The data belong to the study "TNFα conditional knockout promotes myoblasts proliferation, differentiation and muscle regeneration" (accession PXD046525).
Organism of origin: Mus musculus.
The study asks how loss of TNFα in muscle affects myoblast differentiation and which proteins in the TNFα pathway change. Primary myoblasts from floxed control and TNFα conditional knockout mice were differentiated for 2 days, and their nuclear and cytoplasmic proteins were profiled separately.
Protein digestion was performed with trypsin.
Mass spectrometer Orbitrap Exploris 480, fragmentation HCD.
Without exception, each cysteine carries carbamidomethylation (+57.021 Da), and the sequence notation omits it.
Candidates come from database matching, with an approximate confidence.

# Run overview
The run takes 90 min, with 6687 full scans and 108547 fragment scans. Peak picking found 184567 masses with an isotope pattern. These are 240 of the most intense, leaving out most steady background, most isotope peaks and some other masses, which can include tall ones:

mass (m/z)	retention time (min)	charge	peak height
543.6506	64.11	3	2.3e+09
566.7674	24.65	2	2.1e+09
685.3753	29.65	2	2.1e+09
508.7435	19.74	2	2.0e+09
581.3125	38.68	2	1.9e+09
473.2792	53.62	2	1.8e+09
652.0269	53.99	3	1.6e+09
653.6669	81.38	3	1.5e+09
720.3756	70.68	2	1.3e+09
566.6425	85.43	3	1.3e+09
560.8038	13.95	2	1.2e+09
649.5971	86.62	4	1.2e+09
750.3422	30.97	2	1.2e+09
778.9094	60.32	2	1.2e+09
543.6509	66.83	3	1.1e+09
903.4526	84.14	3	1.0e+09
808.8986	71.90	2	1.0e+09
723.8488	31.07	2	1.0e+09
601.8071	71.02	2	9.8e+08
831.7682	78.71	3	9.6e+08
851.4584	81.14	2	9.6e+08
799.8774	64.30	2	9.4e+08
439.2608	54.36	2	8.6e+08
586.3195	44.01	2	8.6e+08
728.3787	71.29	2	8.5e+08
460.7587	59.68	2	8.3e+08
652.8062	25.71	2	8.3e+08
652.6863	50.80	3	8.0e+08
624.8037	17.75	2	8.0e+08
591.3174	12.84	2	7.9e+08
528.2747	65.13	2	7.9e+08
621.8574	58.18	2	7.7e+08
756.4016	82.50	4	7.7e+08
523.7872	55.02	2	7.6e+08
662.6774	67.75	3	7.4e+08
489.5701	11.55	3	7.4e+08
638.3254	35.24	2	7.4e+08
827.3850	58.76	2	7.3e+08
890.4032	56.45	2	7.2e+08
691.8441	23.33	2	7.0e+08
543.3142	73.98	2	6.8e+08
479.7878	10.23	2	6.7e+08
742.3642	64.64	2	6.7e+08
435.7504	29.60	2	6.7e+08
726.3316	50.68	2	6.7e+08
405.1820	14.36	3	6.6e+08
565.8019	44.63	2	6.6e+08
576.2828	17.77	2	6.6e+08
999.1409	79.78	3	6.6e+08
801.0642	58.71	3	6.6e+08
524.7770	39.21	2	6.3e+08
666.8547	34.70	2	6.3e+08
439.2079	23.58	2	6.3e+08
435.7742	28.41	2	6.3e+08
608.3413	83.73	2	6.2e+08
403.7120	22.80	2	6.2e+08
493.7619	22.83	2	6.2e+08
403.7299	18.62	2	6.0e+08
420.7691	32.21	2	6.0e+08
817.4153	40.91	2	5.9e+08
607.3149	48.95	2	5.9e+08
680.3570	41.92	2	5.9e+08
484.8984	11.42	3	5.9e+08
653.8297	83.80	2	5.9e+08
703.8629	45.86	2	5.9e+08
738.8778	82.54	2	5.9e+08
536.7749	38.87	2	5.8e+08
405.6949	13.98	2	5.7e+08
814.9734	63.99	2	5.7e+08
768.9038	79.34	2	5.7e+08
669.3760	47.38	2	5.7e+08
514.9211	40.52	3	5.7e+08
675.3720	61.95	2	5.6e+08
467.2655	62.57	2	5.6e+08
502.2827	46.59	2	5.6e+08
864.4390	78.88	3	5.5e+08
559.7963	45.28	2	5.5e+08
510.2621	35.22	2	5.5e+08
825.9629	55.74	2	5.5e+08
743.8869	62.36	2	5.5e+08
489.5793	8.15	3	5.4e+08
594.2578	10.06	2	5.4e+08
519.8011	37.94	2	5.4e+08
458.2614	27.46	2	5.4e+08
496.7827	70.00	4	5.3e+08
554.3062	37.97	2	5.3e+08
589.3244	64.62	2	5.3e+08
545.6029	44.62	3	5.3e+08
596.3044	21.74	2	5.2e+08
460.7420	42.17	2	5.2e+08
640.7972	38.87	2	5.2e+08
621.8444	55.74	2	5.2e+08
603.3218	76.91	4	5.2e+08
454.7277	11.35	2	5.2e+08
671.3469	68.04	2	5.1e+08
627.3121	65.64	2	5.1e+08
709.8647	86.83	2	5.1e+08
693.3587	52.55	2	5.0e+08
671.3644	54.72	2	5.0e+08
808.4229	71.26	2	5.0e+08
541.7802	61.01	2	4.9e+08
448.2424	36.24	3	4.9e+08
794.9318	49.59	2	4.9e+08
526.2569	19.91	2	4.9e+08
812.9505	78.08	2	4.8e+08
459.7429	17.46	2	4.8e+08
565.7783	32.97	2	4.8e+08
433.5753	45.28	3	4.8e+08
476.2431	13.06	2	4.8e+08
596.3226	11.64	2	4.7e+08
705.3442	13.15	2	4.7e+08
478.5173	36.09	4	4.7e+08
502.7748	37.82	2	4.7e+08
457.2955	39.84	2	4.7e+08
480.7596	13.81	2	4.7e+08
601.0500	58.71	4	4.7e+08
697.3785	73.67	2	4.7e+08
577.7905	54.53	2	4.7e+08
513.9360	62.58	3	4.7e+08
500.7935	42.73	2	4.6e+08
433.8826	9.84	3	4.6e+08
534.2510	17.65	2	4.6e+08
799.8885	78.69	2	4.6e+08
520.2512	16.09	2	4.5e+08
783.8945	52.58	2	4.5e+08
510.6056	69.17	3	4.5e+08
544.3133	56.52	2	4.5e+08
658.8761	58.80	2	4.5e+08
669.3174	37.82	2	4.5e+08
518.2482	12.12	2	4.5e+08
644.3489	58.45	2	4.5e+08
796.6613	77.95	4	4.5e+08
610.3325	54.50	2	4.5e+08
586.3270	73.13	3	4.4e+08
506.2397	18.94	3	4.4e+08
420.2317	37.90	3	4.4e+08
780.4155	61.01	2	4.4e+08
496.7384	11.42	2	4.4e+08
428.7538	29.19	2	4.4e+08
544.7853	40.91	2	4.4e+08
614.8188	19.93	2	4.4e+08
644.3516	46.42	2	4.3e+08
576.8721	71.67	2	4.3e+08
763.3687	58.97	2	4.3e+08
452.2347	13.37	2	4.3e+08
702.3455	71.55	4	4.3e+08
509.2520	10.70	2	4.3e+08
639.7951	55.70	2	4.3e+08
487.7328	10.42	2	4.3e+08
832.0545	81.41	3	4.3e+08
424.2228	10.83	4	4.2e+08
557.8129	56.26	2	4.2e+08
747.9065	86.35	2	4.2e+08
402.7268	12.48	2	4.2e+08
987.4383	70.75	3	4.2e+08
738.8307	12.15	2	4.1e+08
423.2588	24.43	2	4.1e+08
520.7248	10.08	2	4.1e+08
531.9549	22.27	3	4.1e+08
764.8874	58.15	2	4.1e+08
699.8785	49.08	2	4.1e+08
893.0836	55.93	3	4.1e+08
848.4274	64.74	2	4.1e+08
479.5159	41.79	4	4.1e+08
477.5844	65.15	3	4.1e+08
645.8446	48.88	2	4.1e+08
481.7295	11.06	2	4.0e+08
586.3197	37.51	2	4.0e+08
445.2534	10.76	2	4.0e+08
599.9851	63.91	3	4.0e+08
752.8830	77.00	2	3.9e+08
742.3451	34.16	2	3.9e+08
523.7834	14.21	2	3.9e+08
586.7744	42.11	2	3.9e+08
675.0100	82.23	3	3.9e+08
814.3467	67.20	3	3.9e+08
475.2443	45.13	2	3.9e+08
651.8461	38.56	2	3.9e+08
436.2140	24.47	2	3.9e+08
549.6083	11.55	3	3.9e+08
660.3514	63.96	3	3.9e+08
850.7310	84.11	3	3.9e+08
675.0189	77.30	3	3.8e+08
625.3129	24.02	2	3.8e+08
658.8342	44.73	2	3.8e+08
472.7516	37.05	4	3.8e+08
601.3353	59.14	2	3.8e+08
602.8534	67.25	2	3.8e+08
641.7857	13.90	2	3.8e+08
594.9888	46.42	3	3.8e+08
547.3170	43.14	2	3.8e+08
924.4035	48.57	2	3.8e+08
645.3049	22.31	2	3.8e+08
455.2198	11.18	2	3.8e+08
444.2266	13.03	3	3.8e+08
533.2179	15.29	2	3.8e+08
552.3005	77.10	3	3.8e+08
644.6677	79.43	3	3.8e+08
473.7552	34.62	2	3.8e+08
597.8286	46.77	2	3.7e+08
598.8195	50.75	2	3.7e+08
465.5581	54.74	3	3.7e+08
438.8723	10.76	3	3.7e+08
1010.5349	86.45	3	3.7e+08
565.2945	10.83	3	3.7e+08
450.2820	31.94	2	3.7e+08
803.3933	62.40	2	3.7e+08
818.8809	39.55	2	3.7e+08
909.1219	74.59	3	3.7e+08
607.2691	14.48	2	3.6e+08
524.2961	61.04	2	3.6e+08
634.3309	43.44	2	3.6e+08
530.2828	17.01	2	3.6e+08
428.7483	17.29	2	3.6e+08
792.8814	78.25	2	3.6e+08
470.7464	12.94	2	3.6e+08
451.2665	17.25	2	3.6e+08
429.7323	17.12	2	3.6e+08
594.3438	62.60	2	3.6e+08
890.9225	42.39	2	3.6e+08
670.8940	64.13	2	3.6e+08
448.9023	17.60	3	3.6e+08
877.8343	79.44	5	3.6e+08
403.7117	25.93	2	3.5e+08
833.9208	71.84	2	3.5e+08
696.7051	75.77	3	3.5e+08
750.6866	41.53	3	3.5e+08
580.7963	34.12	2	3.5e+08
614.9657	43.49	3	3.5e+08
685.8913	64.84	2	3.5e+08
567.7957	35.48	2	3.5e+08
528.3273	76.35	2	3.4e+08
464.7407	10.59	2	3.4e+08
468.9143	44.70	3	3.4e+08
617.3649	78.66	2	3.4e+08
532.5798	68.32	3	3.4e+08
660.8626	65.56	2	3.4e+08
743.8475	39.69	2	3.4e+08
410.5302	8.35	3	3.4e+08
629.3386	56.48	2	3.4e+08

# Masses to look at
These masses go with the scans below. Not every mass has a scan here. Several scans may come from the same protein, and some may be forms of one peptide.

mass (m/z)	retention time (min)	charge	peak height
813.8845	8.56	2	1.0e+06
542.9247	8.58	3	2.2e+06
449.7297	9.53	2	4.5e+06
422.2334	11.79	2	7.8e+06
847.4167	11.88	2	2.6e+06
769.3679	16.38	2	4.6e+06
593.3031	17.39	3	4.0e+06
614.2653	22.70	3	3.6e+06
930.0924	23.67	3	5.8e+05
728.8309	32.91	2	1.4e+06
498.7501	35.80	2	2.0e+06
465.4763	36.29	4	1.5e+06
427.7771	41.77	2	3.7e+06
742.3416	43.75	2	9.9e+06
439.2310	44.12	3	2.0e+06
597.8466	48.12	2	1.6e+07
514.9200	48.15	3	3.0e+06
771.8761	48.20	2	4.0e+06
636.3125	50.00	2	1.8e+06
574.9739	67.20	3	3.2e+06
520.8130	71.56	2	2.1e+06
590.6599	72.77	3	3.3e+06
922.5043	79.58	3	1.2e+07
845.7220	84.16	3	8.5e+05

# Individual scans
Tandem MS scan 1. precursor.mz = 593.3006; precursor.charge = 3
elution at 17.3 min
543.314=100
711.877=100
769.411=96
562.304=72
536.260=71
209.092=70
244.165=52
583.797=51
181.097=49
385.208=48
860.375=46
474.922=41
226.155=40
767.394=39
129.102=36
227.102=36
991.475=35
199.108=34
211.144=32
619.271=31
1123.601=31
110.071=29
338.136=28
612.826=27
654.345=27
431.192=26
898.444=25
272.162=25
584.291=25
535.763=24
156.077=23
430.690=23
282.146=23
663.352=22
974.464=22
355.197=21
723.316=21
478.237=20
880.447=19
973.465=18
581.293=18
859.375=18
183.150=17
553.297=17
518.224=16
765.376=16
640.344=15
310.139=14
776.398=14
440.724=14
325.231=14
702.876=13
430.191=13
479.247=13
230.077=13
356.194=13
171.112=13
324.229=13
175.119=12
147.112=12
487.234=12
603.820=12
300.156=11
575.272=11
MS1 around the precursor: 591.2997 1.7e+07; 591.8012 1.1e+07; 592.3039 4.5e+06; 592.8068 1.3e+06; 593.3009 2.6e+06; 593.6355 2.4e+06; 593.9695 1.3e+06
Ion assignments: y1 147.112, y2 244.165, y5 543.314, y5++ 272.162, y7 769.411, y7++ 385.208, y8 898.444, y10 1123.601, y10++ 562.304, y11++ 612.826, y12++ 663.352, y13++ 711.877, y13+++ 474.922, y14++ 776.398, b2 227.102, b8 880.447, b8++ 440.724, y1-H2O 129.102, y2-H2O 226.155, y6-H2O 654.345, y10-H2O++ 553.297, y11-H2O++ 603.820, y13-H2O++ 702.876, y14-H2O++ 767.394, b2-H2O 209.092, b3-H2O 338.136, b9-H2O 991.475, a2 199.108, int(PTT-H2O) 282.146, int(PTT) 300.156, int(PKE) 355.197, int(PKEPE) 581.293
Peptide: EPEPTTPKEPEPTTPK [99%]
From: Proteoglycan 4 (Prg4, Q9JM99)

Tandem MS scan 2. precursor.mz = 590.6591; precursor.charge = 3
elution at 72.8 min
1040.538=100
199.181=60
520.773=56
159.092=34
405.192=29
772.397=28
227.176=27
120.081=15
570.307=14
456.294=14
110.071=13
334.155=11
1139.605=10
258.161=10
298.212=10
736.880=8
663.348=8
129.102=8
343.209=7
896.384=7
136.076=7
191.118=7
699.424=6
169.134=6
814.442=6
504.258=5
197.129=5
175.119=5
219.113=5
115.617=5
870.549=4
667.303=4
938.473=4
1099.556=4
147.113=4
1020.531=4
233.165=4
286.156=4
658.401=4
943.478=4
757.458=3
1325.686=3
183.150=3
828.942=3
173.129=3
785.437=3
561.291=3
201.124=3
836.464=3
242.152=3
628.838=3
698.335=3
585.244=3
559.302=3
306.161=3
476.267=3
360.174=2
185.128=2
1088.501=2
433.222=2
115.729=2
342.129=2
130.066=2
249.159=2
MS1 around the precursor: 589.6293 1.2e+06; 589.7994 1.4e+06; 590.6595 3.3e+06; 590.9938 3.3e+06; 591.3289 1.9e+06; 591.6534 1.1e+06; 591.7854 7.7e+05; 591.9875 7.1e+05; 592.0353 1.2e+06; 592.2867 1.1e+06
Ion assignments: y1 175.119, y3 343.209, y4 456.294, y7 814.442, y8 943.478, y9 1040.538, y9++ 520.773, y10 1139.605, y10++ 570.307, y11 1325.686, y11++ 663.348, y12++ 736.880, y13++ 772.397, y14++ 828.942, b2 227.176, b3 298.212, a2 199.181, int(VP-CO) 169.134, int(IA) 185.128, int(AF-CO) 191.118, int(VP) 197.129, int(AF) 219.113, int(WV-CO) 258.161, int(WV) 286.156, int(FW-CO) 306.161, int(FW) 334.155, int(PED) 342.129, int(AFW) 405.192, int(FWV) 433.222, int(AFWV) 504.258, int(PEDKDI) 698.335, immonium F 120.081, immonium W 159.092
Peptide: IIAFWVPEDKDIPAR [99%]
From: Eukaryotic translation initiation factor 3 subunit B (Eif3b, Q8JZQ9)

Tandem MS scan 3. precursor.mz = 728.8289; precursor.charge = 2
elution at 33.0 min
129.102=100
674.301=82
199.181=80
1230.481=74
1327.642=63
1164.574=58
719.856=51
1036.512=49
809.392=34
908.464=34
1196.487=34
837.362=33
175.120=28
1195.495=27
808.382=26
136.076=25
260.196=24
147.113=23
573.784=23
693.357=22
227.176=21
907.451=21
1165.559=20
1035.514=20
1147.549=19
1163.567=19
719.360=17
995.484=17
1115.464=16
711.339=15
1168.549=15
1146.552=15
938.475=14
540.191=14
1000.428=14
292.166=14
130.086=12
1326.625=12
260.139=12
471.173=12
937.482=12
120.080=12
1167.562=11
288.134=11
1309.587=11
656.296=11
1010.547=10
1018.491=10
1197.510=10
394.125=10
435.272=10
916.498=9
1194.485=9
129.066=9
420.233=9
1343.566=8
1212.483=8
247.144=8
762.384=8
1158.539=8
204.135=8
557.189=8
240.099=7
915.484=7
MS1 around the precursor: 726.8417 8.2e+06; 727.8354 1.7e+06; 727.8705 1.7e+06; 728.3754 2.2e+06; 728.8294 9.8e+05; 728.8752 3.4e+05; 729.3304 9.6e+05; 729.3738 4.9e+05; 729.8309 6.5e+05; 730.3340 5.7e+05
Ion assignments: y1 147.113, y2 204.135, y6 674.301, y7 837.362, y8 1000.428, y9 1115.464, y10 1230.481, y11 1343.566, b2 227.176, y1-H2O 129.102, y1-NH3 130.086, y6-H2O 656.296, y10-H2O 1212.483, a2 199.181, int(N[+0.9840]DY) 394.125, int(PEED) 471.173, int(N[+0.9840]DYY) 557.189, immonium Y 136.076
Peptide: IIN[+0.9840]DYYPEEDGK [99%]
From: Eukaryotic translation initiation factor 3 subunit B (Eif3b, Q8JZQ9)

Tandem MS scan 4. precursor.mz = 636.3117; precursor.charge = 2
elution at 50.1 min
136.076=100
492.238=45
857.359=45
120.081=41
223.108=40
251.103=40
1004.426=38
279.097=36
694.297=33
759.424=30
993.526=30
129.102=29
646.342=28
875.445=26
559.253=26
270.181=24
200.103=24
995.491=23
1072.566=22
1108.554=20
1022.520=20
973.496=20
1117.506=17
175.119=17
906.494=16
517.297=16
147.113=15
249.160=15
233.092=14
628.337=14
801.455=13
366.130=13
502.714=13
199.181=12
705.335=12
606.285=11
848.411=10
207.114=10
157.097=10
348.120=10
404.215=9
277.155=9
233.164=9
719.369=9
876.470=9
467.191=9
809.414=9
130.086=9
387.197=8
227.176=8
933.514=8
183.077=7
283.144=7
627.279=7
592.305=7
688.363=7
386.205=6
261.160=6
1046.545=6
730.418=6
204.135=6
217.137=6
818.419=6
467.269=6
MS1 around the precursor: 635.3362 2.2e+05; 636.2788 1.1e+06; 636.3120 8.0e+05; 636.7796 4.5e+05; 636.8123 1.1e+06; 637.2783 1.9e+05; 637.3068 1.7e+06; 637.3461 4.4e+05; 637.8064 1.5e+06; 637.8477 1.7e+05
Ion assignments: y1 147.113, y3 404.215, y4 517.297, y5 646.342, y6 759.424, y7 906.494, y8 993.526, y9 1108.554, b2 279.097, b3 366.130, y1-H2O 129.102, y1-NH3 130.086, y3-H2O 386.205, b3-H2O 348.120, a2 251.103, immonium F 120.081, immonium Y 136.076
Peptide: YDSFIELQEK [99%]
From: Phenylalanine--tRNA ligase beta subunit (Farsb, Q9WUA2)

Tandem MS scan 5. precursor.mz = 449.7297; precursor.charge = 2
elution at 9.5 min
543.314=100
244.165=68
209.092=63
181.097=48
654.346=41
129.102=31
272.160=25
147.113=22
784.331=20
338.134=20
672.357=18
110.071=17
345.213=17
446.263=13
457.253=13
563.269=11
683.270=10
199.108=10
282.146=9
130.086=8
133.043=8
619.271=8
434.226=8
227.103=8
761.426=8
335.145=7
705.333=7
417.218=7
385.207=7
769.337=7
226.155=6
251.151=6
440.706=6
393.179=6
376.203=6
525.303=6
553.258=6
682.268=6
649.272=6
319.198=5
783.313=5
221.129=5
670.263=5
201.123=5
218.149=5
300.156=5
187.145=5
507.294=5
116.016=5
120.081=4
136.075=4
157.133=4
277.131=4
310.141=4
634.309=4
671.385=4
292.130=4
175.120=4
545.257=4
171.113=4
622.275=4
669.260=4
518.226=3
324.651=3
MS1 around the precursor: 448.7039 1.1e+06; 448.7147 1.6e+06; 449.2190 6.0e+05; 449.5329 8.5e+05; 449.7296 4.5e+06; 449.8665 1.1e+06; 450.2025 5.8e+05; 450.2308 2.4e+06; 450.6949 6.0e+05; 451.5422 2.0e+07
Against scan 1, the neutral mass is about 879.44 Da lighter. Recurring here: that scan's b2, y1, y2, y5, y5++ and y7++.
Ion assignments: y1 147.113, y2 244.165, y3 345.213, y4 446.263, y5 543.314, y5++ 272.160, y6 672.357, y7++ 385.207, b2 227.103, y1-H2O 129.102, y1-NH3 130.086, y2-H2O 226.155, y5-H2O 525.303, y6-H2O 654.346, y7-H2O++ 376.203, b2-H2O 209.092, b3-H2O 338.134, a2 199.108, int(PTT-H2O) 282.146, int(PTT) 300.156
Peptide: EPEPTTPK [99%]
From: Proteoglycan 4 (Prg4, Q9JM99)

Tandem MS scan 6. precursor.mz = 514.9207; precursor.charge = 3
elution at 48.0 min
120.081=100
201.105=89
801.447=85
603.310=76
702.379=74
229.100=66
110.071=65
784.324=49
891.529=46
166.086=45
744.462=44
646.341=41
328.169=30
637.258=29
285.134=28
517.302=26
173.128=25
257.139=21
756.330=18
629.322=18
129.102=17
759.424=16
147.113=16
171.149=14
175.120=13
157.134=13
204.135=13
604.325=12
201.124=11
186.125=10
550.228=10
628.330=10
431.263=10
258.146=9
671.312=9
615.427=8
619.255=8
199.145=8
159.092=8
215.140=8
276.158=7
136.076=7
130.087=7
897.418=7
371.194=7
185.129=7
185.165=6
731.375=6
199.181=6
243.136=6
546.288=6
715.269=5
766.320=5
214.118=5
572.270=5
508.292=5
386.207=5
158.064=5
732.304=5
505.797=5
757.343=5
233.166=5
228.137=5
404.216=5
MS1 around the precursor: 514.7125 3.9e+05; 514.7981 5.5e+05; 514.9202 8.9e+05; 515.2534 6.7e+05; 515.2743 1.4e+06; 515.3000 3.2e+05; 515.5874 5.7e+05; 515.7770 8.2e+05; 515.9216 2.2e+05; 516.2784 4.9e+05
Compared with scan 4, the neutral mass is about 271.13 Da heavier. Recurring here: that scan's y1, y3, y4, y5 and y6. Moved by the same mass: that scan's b2 to 550.228 (b4 here), b3 to 637.258 (b5 here).
Ion assignments: y1 147.113, y2 276.158, y3 404.216, y4 517.302, y5 646.341, y6 759.424, b4 550.228, b5 637.258, b6 784.324, b7 897.418, y1-H2O 129.102, y1-NH3 130.087, y2-H2O 258.146, y3-H2O 386.207, y5-H2O 628.330, y5-NH3 629.322, b5-H2O 619.255, b6-H2O 766.320, a6 756.330, int(ELQ) 371.194, immonium F 120.081, immonium Y 136.076
Peptide: DRYDSFIELQEK [99%]
From: Phenylalanine--tRNA ligase beta subunit (Farsb, Q9WUA2)

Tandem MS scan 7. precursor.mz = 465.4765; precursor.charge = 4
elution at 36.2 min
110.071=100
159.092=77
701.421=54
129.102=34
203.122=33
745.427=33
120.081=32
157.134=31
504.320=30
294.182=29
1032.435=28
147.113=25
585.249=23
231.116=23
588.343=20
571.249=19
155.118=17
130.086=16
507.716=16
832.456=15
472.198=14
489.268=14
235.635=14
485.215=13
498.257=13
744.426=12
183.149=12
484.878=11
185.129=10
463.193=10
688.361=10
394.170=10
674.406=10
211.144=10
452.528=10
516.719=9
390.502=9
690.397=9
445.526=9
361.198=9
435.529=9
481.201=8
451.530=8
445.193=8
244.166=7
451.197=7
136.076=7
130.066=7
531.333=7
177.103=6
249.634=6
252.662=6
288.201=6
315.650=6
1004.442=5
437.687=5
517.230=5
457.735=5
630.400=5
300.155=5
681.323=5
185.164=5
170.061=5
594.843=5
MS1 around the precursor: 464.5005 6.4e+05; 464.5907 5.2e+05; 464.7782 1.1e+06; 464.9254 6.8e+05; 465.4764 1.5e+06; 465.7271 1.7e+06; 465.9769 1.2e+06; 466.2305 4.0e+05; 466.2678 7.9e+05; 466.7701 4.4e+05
Ion assignments: y1 147.113, y2 294.182, y4 504.320, y4++ 252.662, y5 690.397, y11++ 681.323, b3 361.198, b4 498.257, b4++ 249.634, b6++ 394.170, b7++ 437.687, b8++ 481.201, b9 1032.435, b9++ 516.719, b10++ 585.249, b10+++ 390.502, b11+++ 452.528, b12+++ 484.878, y1-H2O 129.102, y1-NH3 130.086, b8-H2O++ 472.198, b9-H2O++ 507.716, a9 1004.442, int(PI-CO) 183.149, int(PI) 211.144, immonium H 110.071, immonium F 120.081, immonium W 159.092, b12+++ M+1 485.215
Peptide: RGFHCESSAHWPIFK [99%]
From: Eukaryotic translation initiation factor 3 subunit B (Eif3b, Q8JZQ9)

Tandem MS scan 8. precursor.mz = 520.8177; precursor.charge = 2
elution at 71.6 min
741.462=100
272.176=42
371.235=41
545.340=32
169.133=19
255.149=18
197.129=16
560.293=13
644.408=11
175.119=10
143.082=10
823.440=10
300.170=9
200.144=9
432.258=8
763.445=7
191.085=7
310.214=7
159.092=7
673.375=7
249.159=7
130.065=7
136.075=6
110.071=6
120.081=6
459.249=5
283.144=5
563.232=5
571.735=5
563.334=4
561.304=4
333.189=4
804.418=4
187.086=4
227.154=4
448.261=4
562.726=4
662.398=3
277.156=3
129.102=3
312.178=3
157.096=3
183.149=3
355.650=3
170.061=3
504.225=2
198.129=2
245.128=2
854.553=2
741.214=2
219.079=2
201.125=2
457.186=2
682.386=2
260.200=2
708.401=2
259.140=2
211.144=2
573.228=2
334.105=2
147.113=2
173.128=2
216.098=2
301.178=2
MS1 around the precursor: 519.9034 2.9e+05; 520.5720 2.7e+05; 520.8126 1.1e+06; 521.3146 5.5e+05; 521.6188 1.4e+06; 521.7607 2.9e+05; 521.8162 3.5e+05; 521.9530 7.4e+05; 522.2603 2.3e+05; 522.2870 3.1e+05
Ion assignments: y1 175.119, y3 333.189, y4 432.258, y5 545.340, y6 644.408, y7 741.462, y7++ 371.235, y8 854.553, b2 300.170, y2-NH3 245.128, a2 272.176, int(PV-CO) 169.133, int(LP-CO) 183.149, int(PV) 197.129, int(LP) 211.144, int(LPV) 310.214, immonium W 159.092
Peptide: WLPVLVASR [99%]
From: Equilibrative nucleoside transporter 1 (Slc29a1, Q9JIM1)
Probable co-eluting peptide: PSQMEHAMETMMLTFHR (4+, m/z 519.98): y2 312.178, y3 459.249, y4 560.293, y5 673.375, y6 804.418

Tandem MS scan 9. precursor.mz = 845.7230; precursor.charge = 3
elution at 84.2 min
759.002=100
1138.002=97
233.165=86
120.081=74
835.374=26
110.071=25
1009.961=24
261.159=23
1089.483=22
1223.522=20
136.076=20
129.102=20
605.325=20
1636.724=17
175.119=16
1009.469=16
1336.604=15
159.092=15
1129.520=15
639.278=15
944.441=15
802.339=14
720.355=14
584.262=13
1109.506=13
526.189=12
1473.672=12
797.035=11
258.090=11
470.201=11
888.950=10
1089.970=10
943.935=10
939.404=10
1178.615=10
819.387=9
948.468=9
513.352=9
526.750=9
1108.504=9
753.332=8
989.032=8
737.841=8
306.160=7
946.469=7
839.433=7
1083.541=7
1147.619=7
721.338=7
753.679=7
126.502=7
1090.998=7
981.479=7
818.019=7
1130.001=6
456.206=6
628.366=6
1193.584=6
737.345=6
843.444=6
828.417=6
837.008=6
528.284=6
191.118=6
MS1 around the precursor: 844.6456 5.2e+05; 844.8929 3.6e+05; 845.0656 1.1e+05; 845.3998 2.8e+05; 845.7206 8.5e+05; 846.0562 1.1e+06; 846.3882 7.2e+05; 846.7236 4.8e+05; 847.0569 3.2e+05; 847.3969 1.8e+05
Ion assignments: y1 175.119, y2 306.160, y4 605.325, y5 720.355, y6 835.374, y7 948.468, y8 1108.504, y9 1223.522, y10 1336.604, y11 1473.672, y11++ 737.345, y12 1636.724, y14++ 943.935, y15++ 1009.469, y16++ 1089.483, y17++ 1138.002, y17+++ 759.002, b2 261.159, a2 233.165, int(PC) 258.090, int(PCMH) 526.189, int(PCMHI) 639.278, int(PCMHIY) 802.339, immonium H 110.071, immonium F 120.081, immonium Y 136.076, immonium W 159.092, y11++ M+1 737.841, y14++ M+1 944.441
Peptide: FLPCMHIYHLDCIDDWLMR [99%]
From: RING finger protein 11 (Rnf11, Q9QYK7)

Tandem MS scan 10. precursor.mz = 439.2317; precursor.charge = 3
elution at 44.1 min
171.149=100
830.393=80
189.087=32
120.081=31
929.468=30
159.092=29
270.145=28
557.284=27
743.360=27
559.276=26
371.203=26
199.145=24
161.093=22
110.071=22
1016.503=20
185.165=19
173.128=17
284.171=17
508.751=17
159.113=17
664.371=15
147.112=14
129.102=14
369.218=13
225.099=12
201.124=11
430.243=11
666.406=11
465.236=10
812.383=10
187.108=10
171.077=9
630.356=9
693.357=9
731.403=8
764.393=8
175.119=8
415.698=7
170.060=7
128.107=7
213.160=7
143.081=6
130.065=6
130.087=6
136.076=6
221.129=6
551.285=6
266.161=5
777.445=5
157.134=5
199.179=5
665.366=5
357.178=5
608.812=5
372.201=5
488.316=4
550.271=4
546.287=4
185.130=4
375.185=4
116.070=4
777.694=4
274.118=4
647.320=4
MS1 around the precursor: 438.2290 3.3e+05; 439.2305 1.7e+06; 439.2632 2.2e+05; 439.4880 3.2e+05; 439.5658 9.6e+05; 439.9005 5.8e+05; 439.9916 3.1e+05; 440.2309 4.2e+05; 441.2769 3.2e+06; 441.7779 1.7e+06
Ion assignments: y1 147.112, y2 284.171, y3 371.203, y4 557.284, y5 743.360, y6 830.393, y6++ 415.698, y7 929.468, y7++ 465.236, y8 1016.503, y8++ 508.751, y9++ 559.276, y10++ 608.812, b2 199.145, y1-H2O 129.102, y1-NH3 130.087, y2-H2O 266.161, y4-H2O++ 270.145, y6-H2O 812.383, y9-H2O++ 550.271, b4-H2O 369.218, a2 171.149, int(SV-CO) 159.113, int(TS-CO) 161.093, int(TS-H2O) 171.077, int(VT-CO) 173.128, int(SV) 187.108, int(TS) 189.087, int(VT) 201.124, int(SH) 225.099, int(SW) 274.118, int(TSVS) 375.185, immonium H 110.071, immonium W 159.092
Peptide: VVTSVSWWSHK [99%]
From: Eukaryotic translation initiation factor 3 subunit B (Eif3b, Q8JZQ9)

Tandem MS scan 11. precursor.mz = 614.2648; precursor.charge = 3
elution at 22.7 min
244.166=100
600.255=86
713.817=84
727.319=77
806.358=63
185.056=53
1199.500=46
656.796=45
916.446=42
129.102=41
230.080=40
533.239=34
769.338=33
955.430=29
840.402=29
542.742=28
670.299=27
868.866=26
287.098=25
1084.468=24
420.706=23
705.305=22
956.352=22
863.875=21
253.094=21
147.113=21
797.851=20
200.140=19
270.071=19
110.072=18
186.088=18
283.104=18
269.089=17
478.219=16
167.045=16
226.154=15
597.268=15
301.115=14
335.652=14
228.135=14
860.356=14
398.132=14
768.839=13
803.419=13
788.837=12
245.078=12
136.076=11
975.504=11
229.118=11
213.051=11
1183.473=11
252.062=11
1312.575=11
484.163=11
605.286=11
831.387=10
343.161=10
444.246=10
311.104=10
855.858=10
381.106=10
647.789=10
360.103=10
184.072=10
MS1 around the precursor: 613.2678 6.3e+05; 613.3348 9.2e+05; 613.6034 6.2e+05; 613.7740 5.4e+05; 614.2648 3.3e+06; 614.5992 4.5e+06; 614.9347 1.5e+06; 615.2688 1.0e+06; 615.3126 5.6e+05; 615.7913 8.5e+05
Ion assignments: y1 147.113, y2 244.166, y4 533.239, y5 670.299, y5++ 335.652, y6 727.319, y7 840.402, y7++ 420.706, y8 955.430, y8++ 478.219, y9 1084.468, y9++ 542.742, y10 1199.500, y10++ 600.255, y11 1312.575, y11++ 656.796, y12++ 713.817, y14++ 806.358, y15++ 863.875, b2 230.080, b3 287.098, y1-H2O 129.102, y2-H2O 226.154, y11-H2O++ 647.789, y12-NH3++ 705.305, y13-H2O++ 768.839, y13-NH3++ 769.338, y14-NH3++ 797.851, b2-NH3 213.051, b3-H2O 269.089, b3-NH3 270.071, b4-NH3 398.132, int(GQ) 186.088, int(NL-CO) 200.140, int(NL) 228.135, int(LD) 229.118, int(DE) 245.078, int(N[+0.9840]GQ) 301.115, int(NLD) 343.161, int(DED) 360.103, int(GHCE) 484.163, immonium H 110.072
Peptide: NN[+0.9840]GQNLDEDLGHCEPK [95%]
From: GrpE protein homolog 1, mitochondrial (Grpel1, Q99LP6)

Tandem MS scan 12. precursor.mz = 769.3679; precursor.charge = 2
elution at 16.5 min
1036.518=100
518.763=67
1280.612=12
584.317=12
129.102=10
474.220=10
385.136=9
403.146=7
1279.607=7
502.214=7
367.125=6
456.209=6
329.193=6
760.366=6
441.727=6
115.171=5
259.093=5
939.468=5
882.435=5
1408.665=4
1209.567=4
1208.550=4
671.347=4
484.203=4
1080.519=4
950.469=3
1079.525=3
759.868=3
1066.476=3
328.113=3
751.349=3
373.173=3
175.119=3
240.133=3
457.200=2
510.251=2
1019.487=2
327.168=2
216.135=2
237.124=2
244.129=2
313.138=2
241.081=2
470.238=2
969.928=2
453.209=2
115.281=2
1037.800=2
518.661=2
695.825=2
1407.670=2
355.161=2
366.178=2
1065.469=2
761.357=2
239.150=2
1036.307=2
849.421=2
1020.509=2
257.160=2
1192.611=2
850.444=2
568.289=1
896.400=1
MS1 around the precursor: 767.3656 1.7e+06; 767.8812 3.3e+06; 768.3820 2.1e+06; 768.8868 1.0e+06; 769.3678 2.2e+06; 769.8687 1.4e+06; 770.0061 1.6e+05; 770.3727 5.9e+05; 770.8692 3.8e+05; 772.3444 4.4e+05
Ion assignments: y1 175.119, y5 584.317, y6 671.347, y8 882.435, y8++ 441.727, y9 939.468, y9++ 470.238, y10 1036.518, y10++ 518.763, y11++ 568.289, y12 1192.611, y14 1408.665, b2 259.093, b4 403.146, b5 502.214, y10-NH3 1019.487, y10-NH3++ 510.251, b2-H2O 241.081, b3-H2O 328.113, b4-H2O 385.136, b5-H2O 484.203, a5 474.220, parent-H2O++ 760.366, int(SGV) 244.129, int(PGPN) 366.178, int(ESGV) 373.173, int(PGPNS) 453.209
Peptide: EESGVPGPNSPPTNR [99%]
From: Equilibrative nucleoside transporter 1 (Slc29a1, Q9JIM1)

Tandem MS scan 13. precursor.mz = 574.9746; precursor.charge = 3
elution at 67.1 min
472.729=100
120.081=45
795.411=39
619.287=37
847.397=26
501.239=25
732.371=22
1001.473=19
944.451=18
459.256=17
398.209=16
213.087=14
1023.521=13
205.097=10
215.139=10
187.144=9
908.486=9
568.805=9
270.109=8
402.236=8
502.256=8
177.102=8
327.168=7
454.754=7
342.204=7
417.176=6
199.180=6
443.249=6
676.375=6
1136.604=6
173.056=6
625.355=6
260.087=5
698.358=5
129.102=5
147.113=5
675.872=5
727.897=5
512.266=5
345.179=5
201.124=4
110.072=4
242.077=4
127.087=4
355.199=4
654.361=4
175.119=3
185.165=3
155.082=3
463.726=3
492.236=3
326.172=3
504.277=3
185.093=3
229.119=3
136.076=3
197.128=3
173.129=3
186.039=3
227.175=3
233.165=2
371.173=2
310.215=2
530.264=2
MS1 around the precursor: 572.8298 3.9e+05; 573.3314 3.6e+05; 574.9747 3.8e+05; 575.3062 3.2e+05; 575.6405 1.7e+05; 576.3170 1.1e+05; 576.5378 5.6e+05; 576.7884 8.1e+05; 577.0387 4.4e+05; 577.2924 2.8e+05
Ion assignments: y1 175.119, y4 504.277, y6 698.358, y7 795.411, y7++ 398.209, y8 908.486, y8++ 454.754, y9 1023.521, y9++ 512.266, y10 1136.604, y10++ 568.805, y11++ 625.355, y12++ 675.872, b2 173.056, b3 260.087, b3-H2O 242.077, int(DLP) 326.172, int(LID) 342.204, int(TLID) 443.249, immonium H 110.072, y12++ M+1 676.375
Peptide: GN[+0.9840]SLTLIDLPGHESLR [98%]
From: Signal recognition particle receptor subunit beta (Srprb, P47758)

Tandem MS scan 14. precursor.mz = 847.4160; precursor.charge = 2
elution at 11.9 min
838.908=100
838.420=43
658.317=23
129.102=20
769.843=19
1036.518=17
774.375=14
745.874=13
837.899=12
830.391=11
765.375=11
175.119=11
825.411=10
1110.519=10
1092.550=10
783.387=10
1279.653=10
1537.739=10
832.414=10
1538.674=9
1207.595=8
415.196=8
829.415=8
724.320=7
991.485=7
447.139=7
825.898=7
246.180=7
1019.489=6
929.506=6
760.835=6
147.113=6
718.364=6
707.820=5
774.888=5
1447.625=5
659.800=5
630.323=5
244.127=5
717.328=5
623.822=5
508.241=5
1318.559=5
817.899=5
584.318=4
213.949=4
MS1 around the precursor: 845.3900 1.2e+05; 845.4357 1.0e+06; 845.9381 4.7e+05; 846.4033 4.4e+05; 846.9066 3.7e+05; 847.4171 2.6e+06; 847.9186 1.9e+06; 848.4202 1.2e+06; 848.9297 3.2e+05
Against scan 12, this peptide measures about 156.10 Da heavier. Shared peaks include that scan's y1, y5 and y10. Shifted by that mass: that scan's b2 to 415.196 (b3 here), b5 to 658.317 (b6 here).
Ion assignments: y1 175.119, y5 584.318, y10 1036.518, y13 1279.653, y15 1537.739, b3 415.196, b6 658.317, b11 1110.519, y10-NH3 1019.489, a6 630.323, parent-H2O++ 838.420, parent-NH3++ 838.908
Peptide: REESGVPGPNSPPTNR [90%]
From: Equilibrative nucleoside transporter 1 (Slc29a1, Q9JIM1)

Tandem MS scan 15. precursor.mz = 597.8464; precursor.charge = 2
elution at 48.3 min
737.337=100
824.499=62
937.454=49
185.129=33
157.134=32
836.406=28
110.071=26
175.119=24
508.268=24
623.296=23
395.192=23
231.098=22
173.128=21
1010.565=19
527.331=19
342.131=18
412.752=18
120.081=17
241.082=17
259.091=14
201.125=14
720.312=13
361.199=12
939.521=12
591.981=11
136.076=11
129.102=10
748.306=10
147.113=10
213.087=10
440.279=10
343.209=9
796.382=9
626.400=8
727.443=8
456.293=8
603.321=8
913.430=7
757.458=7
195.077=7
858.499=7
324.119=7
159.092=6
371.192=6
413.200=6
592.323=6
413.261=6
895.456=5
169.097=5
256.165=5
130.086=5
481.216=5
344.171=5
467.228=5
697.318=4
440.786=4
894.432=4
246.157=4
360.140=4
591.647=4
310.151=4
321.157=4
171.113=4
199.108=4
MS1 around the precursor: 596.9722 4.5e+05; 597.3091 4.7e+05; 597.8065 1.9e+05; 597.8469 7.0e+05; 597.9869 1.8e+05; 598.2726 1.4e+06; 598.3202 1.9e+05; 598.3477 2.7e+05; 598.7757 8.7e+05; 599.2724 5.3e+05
Ion assignments: y1 175.119, y2 246.157, y3 343.209, y4 456.293, y5 527.331, y6 626.400, y7 727.443, y8 824.499, y8++ 412.752, y9 939.521, y10 1010.565, b2 185.129, b3 256.165, b4 371.192, a2 157.134, int(DPTV) 413.200
Peptide: ALADPTVALPAR [99%]
From: Equilibrative nucleoside transporter 1 (Slc29a1, Q9JIM1)
Probable co-eluting peptide: EETVNDFWR (2+, m/z 598.27): b2 259.091, b3 360.140, y2 361.199, y3 508.268, y4 623.296, y5 737.337, y6 836.406, y7 937.454

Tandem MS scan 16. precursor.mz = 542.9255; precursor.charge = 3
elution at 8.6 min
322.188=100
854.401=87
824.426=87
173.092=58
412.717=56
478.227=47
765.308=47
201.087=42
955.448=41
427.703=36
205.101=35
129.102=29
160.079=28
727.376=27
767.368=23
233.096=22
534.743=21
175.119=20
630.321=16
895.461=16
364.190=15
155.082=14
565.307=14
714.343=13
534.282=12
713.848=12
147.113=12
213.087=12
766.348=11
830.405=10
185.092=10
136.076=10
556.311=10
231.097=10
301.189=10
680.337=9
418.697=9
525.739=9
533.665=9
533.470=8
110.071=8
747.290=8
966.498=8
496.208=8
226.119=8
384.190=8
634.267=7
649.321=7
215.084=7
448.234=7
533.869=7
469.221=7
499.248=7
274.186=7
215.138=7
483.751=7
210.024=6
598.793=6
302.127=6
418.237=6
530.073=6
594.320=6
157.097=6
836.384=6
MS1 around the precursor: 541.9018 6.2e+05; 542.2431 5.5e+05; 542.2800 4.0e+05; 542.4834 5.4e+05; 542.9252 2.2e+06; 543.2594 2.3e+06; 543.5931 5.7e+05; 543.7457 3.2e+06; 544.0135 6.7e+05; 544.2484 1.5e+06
Ion assignments: y1 175.119, y3 418.237, y5 630.321, y6 727.376, y6++ 364.190, y7 824.426, y7++ 412.717, y8 895.461, y8++ 448.234, y9 966.498, y9++ 483.751, y10++ 534.282, y11++ 598.793, y12++ 649.321, y13++ 713.848, b2 201.087, a2 173.092, y13++ M+1 714.343
Peptide: AEETETAAPPPDKDR [99%]
From: Serine/threonine-protein phosphatase 4 regulatory subunit 2 (Ppp4r2, Q0VGB7)

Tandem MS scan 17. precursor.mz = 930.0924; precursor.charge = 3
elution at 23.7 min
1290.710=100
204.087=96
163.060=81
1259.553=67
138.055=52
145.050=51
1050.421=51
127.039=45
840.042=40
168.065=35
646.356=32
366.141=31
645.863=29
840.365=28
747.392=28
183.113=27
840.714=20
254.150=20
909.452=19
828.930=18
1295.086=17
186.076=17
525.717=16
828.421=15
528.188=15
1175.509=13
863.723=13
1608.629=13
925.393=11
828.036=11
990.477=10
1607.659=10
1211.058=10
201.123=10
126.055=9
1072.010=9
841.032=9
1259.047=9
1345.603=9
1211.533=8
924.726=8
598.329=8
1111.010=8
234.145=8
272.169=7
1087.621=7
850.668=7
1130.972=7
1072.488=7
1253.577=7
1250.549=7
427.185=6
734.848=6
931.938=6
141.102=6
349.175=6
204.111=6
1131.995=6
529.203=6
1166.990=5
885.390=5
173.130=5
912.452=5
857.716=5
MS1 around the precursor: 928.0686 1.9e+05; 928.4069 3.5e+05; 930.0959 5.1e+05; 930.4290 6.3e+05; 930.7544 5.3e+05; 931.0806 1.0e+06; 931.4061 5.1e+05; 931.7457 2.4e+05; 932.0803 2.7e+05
Ion assignments: y2 234.145, y3 349.175, y10 1050.421, y10++ 525.717, y15 1607.659, y17++ 925.393, y23++ 1259.047, b2 201.123, y23-NH3++ 1250.549, b2-H2O 183.113, b3-H2O 254.150, b17-H2O++ 909.452, b21-NH3++ 1111.010, b23-H2O++ 1211.533, a2 173.130
Peptide: VTAPAEEIQNKPEETTPASEDSDDSK [90%]
From: Proteoglycan 4 (Prg4, Q9JM99)

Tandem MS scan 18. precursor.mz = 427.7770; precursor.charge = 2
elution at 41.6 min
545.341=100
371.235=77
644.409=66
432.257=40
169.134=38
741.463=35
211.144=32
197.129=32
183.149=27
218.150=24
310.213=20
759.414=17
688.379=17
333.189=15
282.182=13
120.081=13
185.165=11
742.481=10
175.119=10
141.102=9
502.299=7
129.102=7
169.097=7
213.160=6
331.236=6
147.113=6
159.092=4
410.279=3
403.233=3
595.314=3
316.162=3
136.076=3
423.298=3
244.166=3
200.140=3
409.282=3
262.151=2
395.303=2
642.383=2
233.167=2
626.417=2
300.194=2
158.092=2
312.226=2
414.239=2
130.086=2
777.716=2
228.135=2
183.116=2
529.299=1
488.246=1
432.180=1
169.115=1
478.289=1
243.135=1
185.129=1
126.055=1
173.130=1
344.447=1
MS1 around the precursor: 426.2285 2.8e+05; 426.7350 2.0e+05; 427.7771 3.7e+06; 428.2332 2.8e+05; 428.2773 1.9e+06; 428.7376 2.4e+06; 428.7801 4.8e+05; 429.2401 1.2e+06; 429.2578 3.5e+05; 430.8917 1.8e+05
Relative to scan 8, this peptide measures about 186.08 Da lighter. Recurring here: that scan's y1, y3, y4, y5, y6, y7 and y7++.
Ion assignments: y1 175.119, y2 262.151, y3 333.189, y4 432.257, y5 545.341, y6 644.409, y7 741.463, y7++ 371.235, b2 211.144, b3 310.213, b4 423.298, y1-NH3 158.092, y3-NH3 316.162, a2 183.149, a4 395.303, int(PV-CO) 169.134, int(VL-CO) 185.165, int(PV) 197.129, int(VL) 213.160, int(VLV) 312.226, int(PVLV) 409.282
Peptide: LPVLVASR [99%]
From: Equilibrative nucleoside transporter 1 (Slc29a1, Q9JIM1)

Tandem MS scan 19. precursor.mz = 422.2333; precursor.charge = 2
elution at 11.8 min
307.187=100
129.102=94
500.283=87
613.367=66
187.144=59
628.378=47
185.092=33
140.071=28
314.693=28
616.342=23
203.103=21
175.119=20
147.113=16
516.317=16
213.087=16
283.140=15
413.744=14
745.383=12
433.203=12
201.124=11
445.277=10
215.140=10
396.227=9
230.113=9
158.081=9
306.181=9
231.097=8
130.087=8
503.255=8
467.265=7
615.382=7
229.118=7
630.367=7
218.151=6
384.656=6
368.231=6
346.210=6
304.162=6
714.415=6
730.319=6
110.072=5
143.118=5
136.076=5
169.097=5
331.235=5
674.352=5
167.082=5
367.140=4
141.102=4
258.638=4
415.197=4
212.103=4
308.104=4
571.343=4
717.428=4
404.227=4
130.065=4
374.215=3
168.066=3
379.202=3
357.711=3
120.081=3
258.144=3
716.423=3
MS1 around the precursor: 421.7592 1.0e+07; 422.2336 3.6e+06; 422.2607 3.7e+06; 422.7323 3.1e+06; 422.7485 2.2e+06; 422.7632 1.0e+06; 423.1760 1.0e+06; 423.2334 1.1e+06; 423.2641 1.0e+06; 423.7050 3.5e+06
Ion assignments: y1 147.113, y2 218.151, y3 331.235, y4 445.277, y5 516.317, y6 613.367, y6++ 307.187, y7 714.415, y7++ 357.711, b2 231.097, y1-H2O 129.102, y1-NH3 130.087, y2-NH3 201.124, b2-H2O 213.087, a2 203.103, int(PAN) 283.140, int(PANL) 396.227, int(PANLA) 467.265
Peptide: ETPANLAK [99%]
From: Phenylalanine--tRNA ligase beta subunit (Farsb, Q9WUA2)

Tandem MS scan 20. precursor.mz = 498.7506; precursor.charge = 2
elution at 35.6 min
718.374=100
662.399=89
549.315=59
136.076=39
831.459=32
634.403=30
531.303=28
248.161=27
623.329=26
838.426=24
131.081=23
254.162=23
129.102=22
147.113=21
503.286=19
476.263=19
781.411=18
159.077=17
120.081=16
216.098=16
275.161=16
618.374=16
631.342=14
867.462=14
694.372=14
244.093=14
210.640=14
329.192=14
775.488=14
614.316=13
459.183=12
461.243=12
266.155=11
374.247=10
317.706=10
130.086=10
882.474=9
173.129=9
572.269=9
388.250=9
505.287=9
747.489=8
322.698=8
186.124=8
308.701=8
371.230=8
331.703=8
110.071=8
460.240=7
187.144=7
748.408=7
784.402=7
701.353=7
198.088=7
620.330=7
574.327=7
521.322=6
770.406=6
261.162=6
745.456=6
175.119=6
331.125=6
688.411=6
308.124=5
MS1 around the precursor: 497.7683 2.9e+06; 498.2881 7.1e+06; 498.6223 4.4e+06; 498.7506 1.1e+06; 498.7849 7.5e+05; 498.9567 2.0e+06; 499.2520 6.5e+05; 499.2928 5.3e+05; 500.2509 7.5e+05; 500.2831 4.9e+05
Ion assignments: y1 175.119, y3 329.192, y4 476.263, y5 623.329, y6 694.372, y7 781.411, y8 838.426, b2 159.077, b3 216.098, b3-H2O 198.088, a2 131.081, immonium F 120.081
Peptide: SAGSAFFPGR [99%]
From: Phenylalanine--tRNA ligase beta subunit (Farsb, Q9WUA2)

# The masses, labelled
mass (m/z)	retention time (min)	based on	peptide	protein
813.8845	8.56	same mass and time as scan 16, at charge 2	AEETETAAPPPDKDR	Ppp4r2
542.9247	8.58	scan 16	AEETETAAPPPDKDR	Ppp4r2
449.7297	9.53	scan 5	EPEPTTPK	Prg4
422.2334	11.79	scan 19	ETPANLAK	Farsb
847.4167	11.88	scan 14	REESGVPGPNSPPTNR	Slc29a1
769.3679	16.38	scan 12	EESGVPGPNSPPTNR	Slc29a1
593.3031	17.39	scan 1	EPEPTTPKEPEPTTPK	Prg4
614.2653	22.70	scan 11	NN[+0.9840]GQNLDEDLGHCEPK	Grpel1
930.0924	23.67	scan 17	VTAPAEEIQNKPEETTPASEDSDDSK	Prg4
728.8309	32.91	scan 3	IIN[+0.9840]DYYPEEDGK	Eif3b
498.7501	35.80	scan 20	SAGSAFFPGR	Farsb
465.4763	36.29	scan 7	RGFHCESSAHWPIFK	Eif3b
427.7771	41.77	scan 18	LPVLVASR	Slc29a1
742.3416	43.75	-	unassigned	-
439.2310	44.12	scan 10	VVTSVSWWSHK	Eif3b
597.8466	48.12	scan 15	ALADPTVALPAR	Slc29a1
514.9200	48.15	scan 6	DRYDSFIELQEK	Farsb
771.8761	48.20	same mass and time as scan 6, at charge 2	DRYDSFIELQEK	Farsb
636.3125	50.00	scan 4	YDSFIELQEK	Farsb
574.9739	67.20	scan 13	GN[+0.9840]SLTLIDLPGHESLR	Srprb
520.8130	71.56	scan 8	WLPVLVASR	Slc29a1
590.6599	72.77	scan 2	IIAFWVPEDKDIPAR	Eif3b
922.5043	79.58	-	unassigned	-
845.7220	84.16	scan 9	FLPCMHIYHLDCIDDWLMR	Rnf11

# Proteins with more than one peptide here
- Scans 1, 5 and 17: 3 peptides of Proteoglycan 4 (Prg4, Q9JM99). These scans cover residues 373-388 and 634-659 of its 1054 residues.
- Scans 2, 3, 7 and 10: 4 peptides of Eukaryotic translation initiation factor 3 subunit B (Eif3b, Q8JZQ9). These scans cover residues 206-217, 405-419, 467-481 and 655-665 of its 803 residues.
- Scans 4, 6, 19 and 20: 4 peptides of Phenylalanine--tRNA ligase beta subunit (Farsb, Q9WUA2). These scans cover residues 134-145, 322-329 and 538-547 of its 589 residues.
- Scans 8, 12, 14, 15 and 18: 5 peptides of Equilibrative nucleoside transporter 1 (Slc29a1, Q9JIM1). These scans cover residues 62-73, 263-278 and 360-368 of its 460 residues.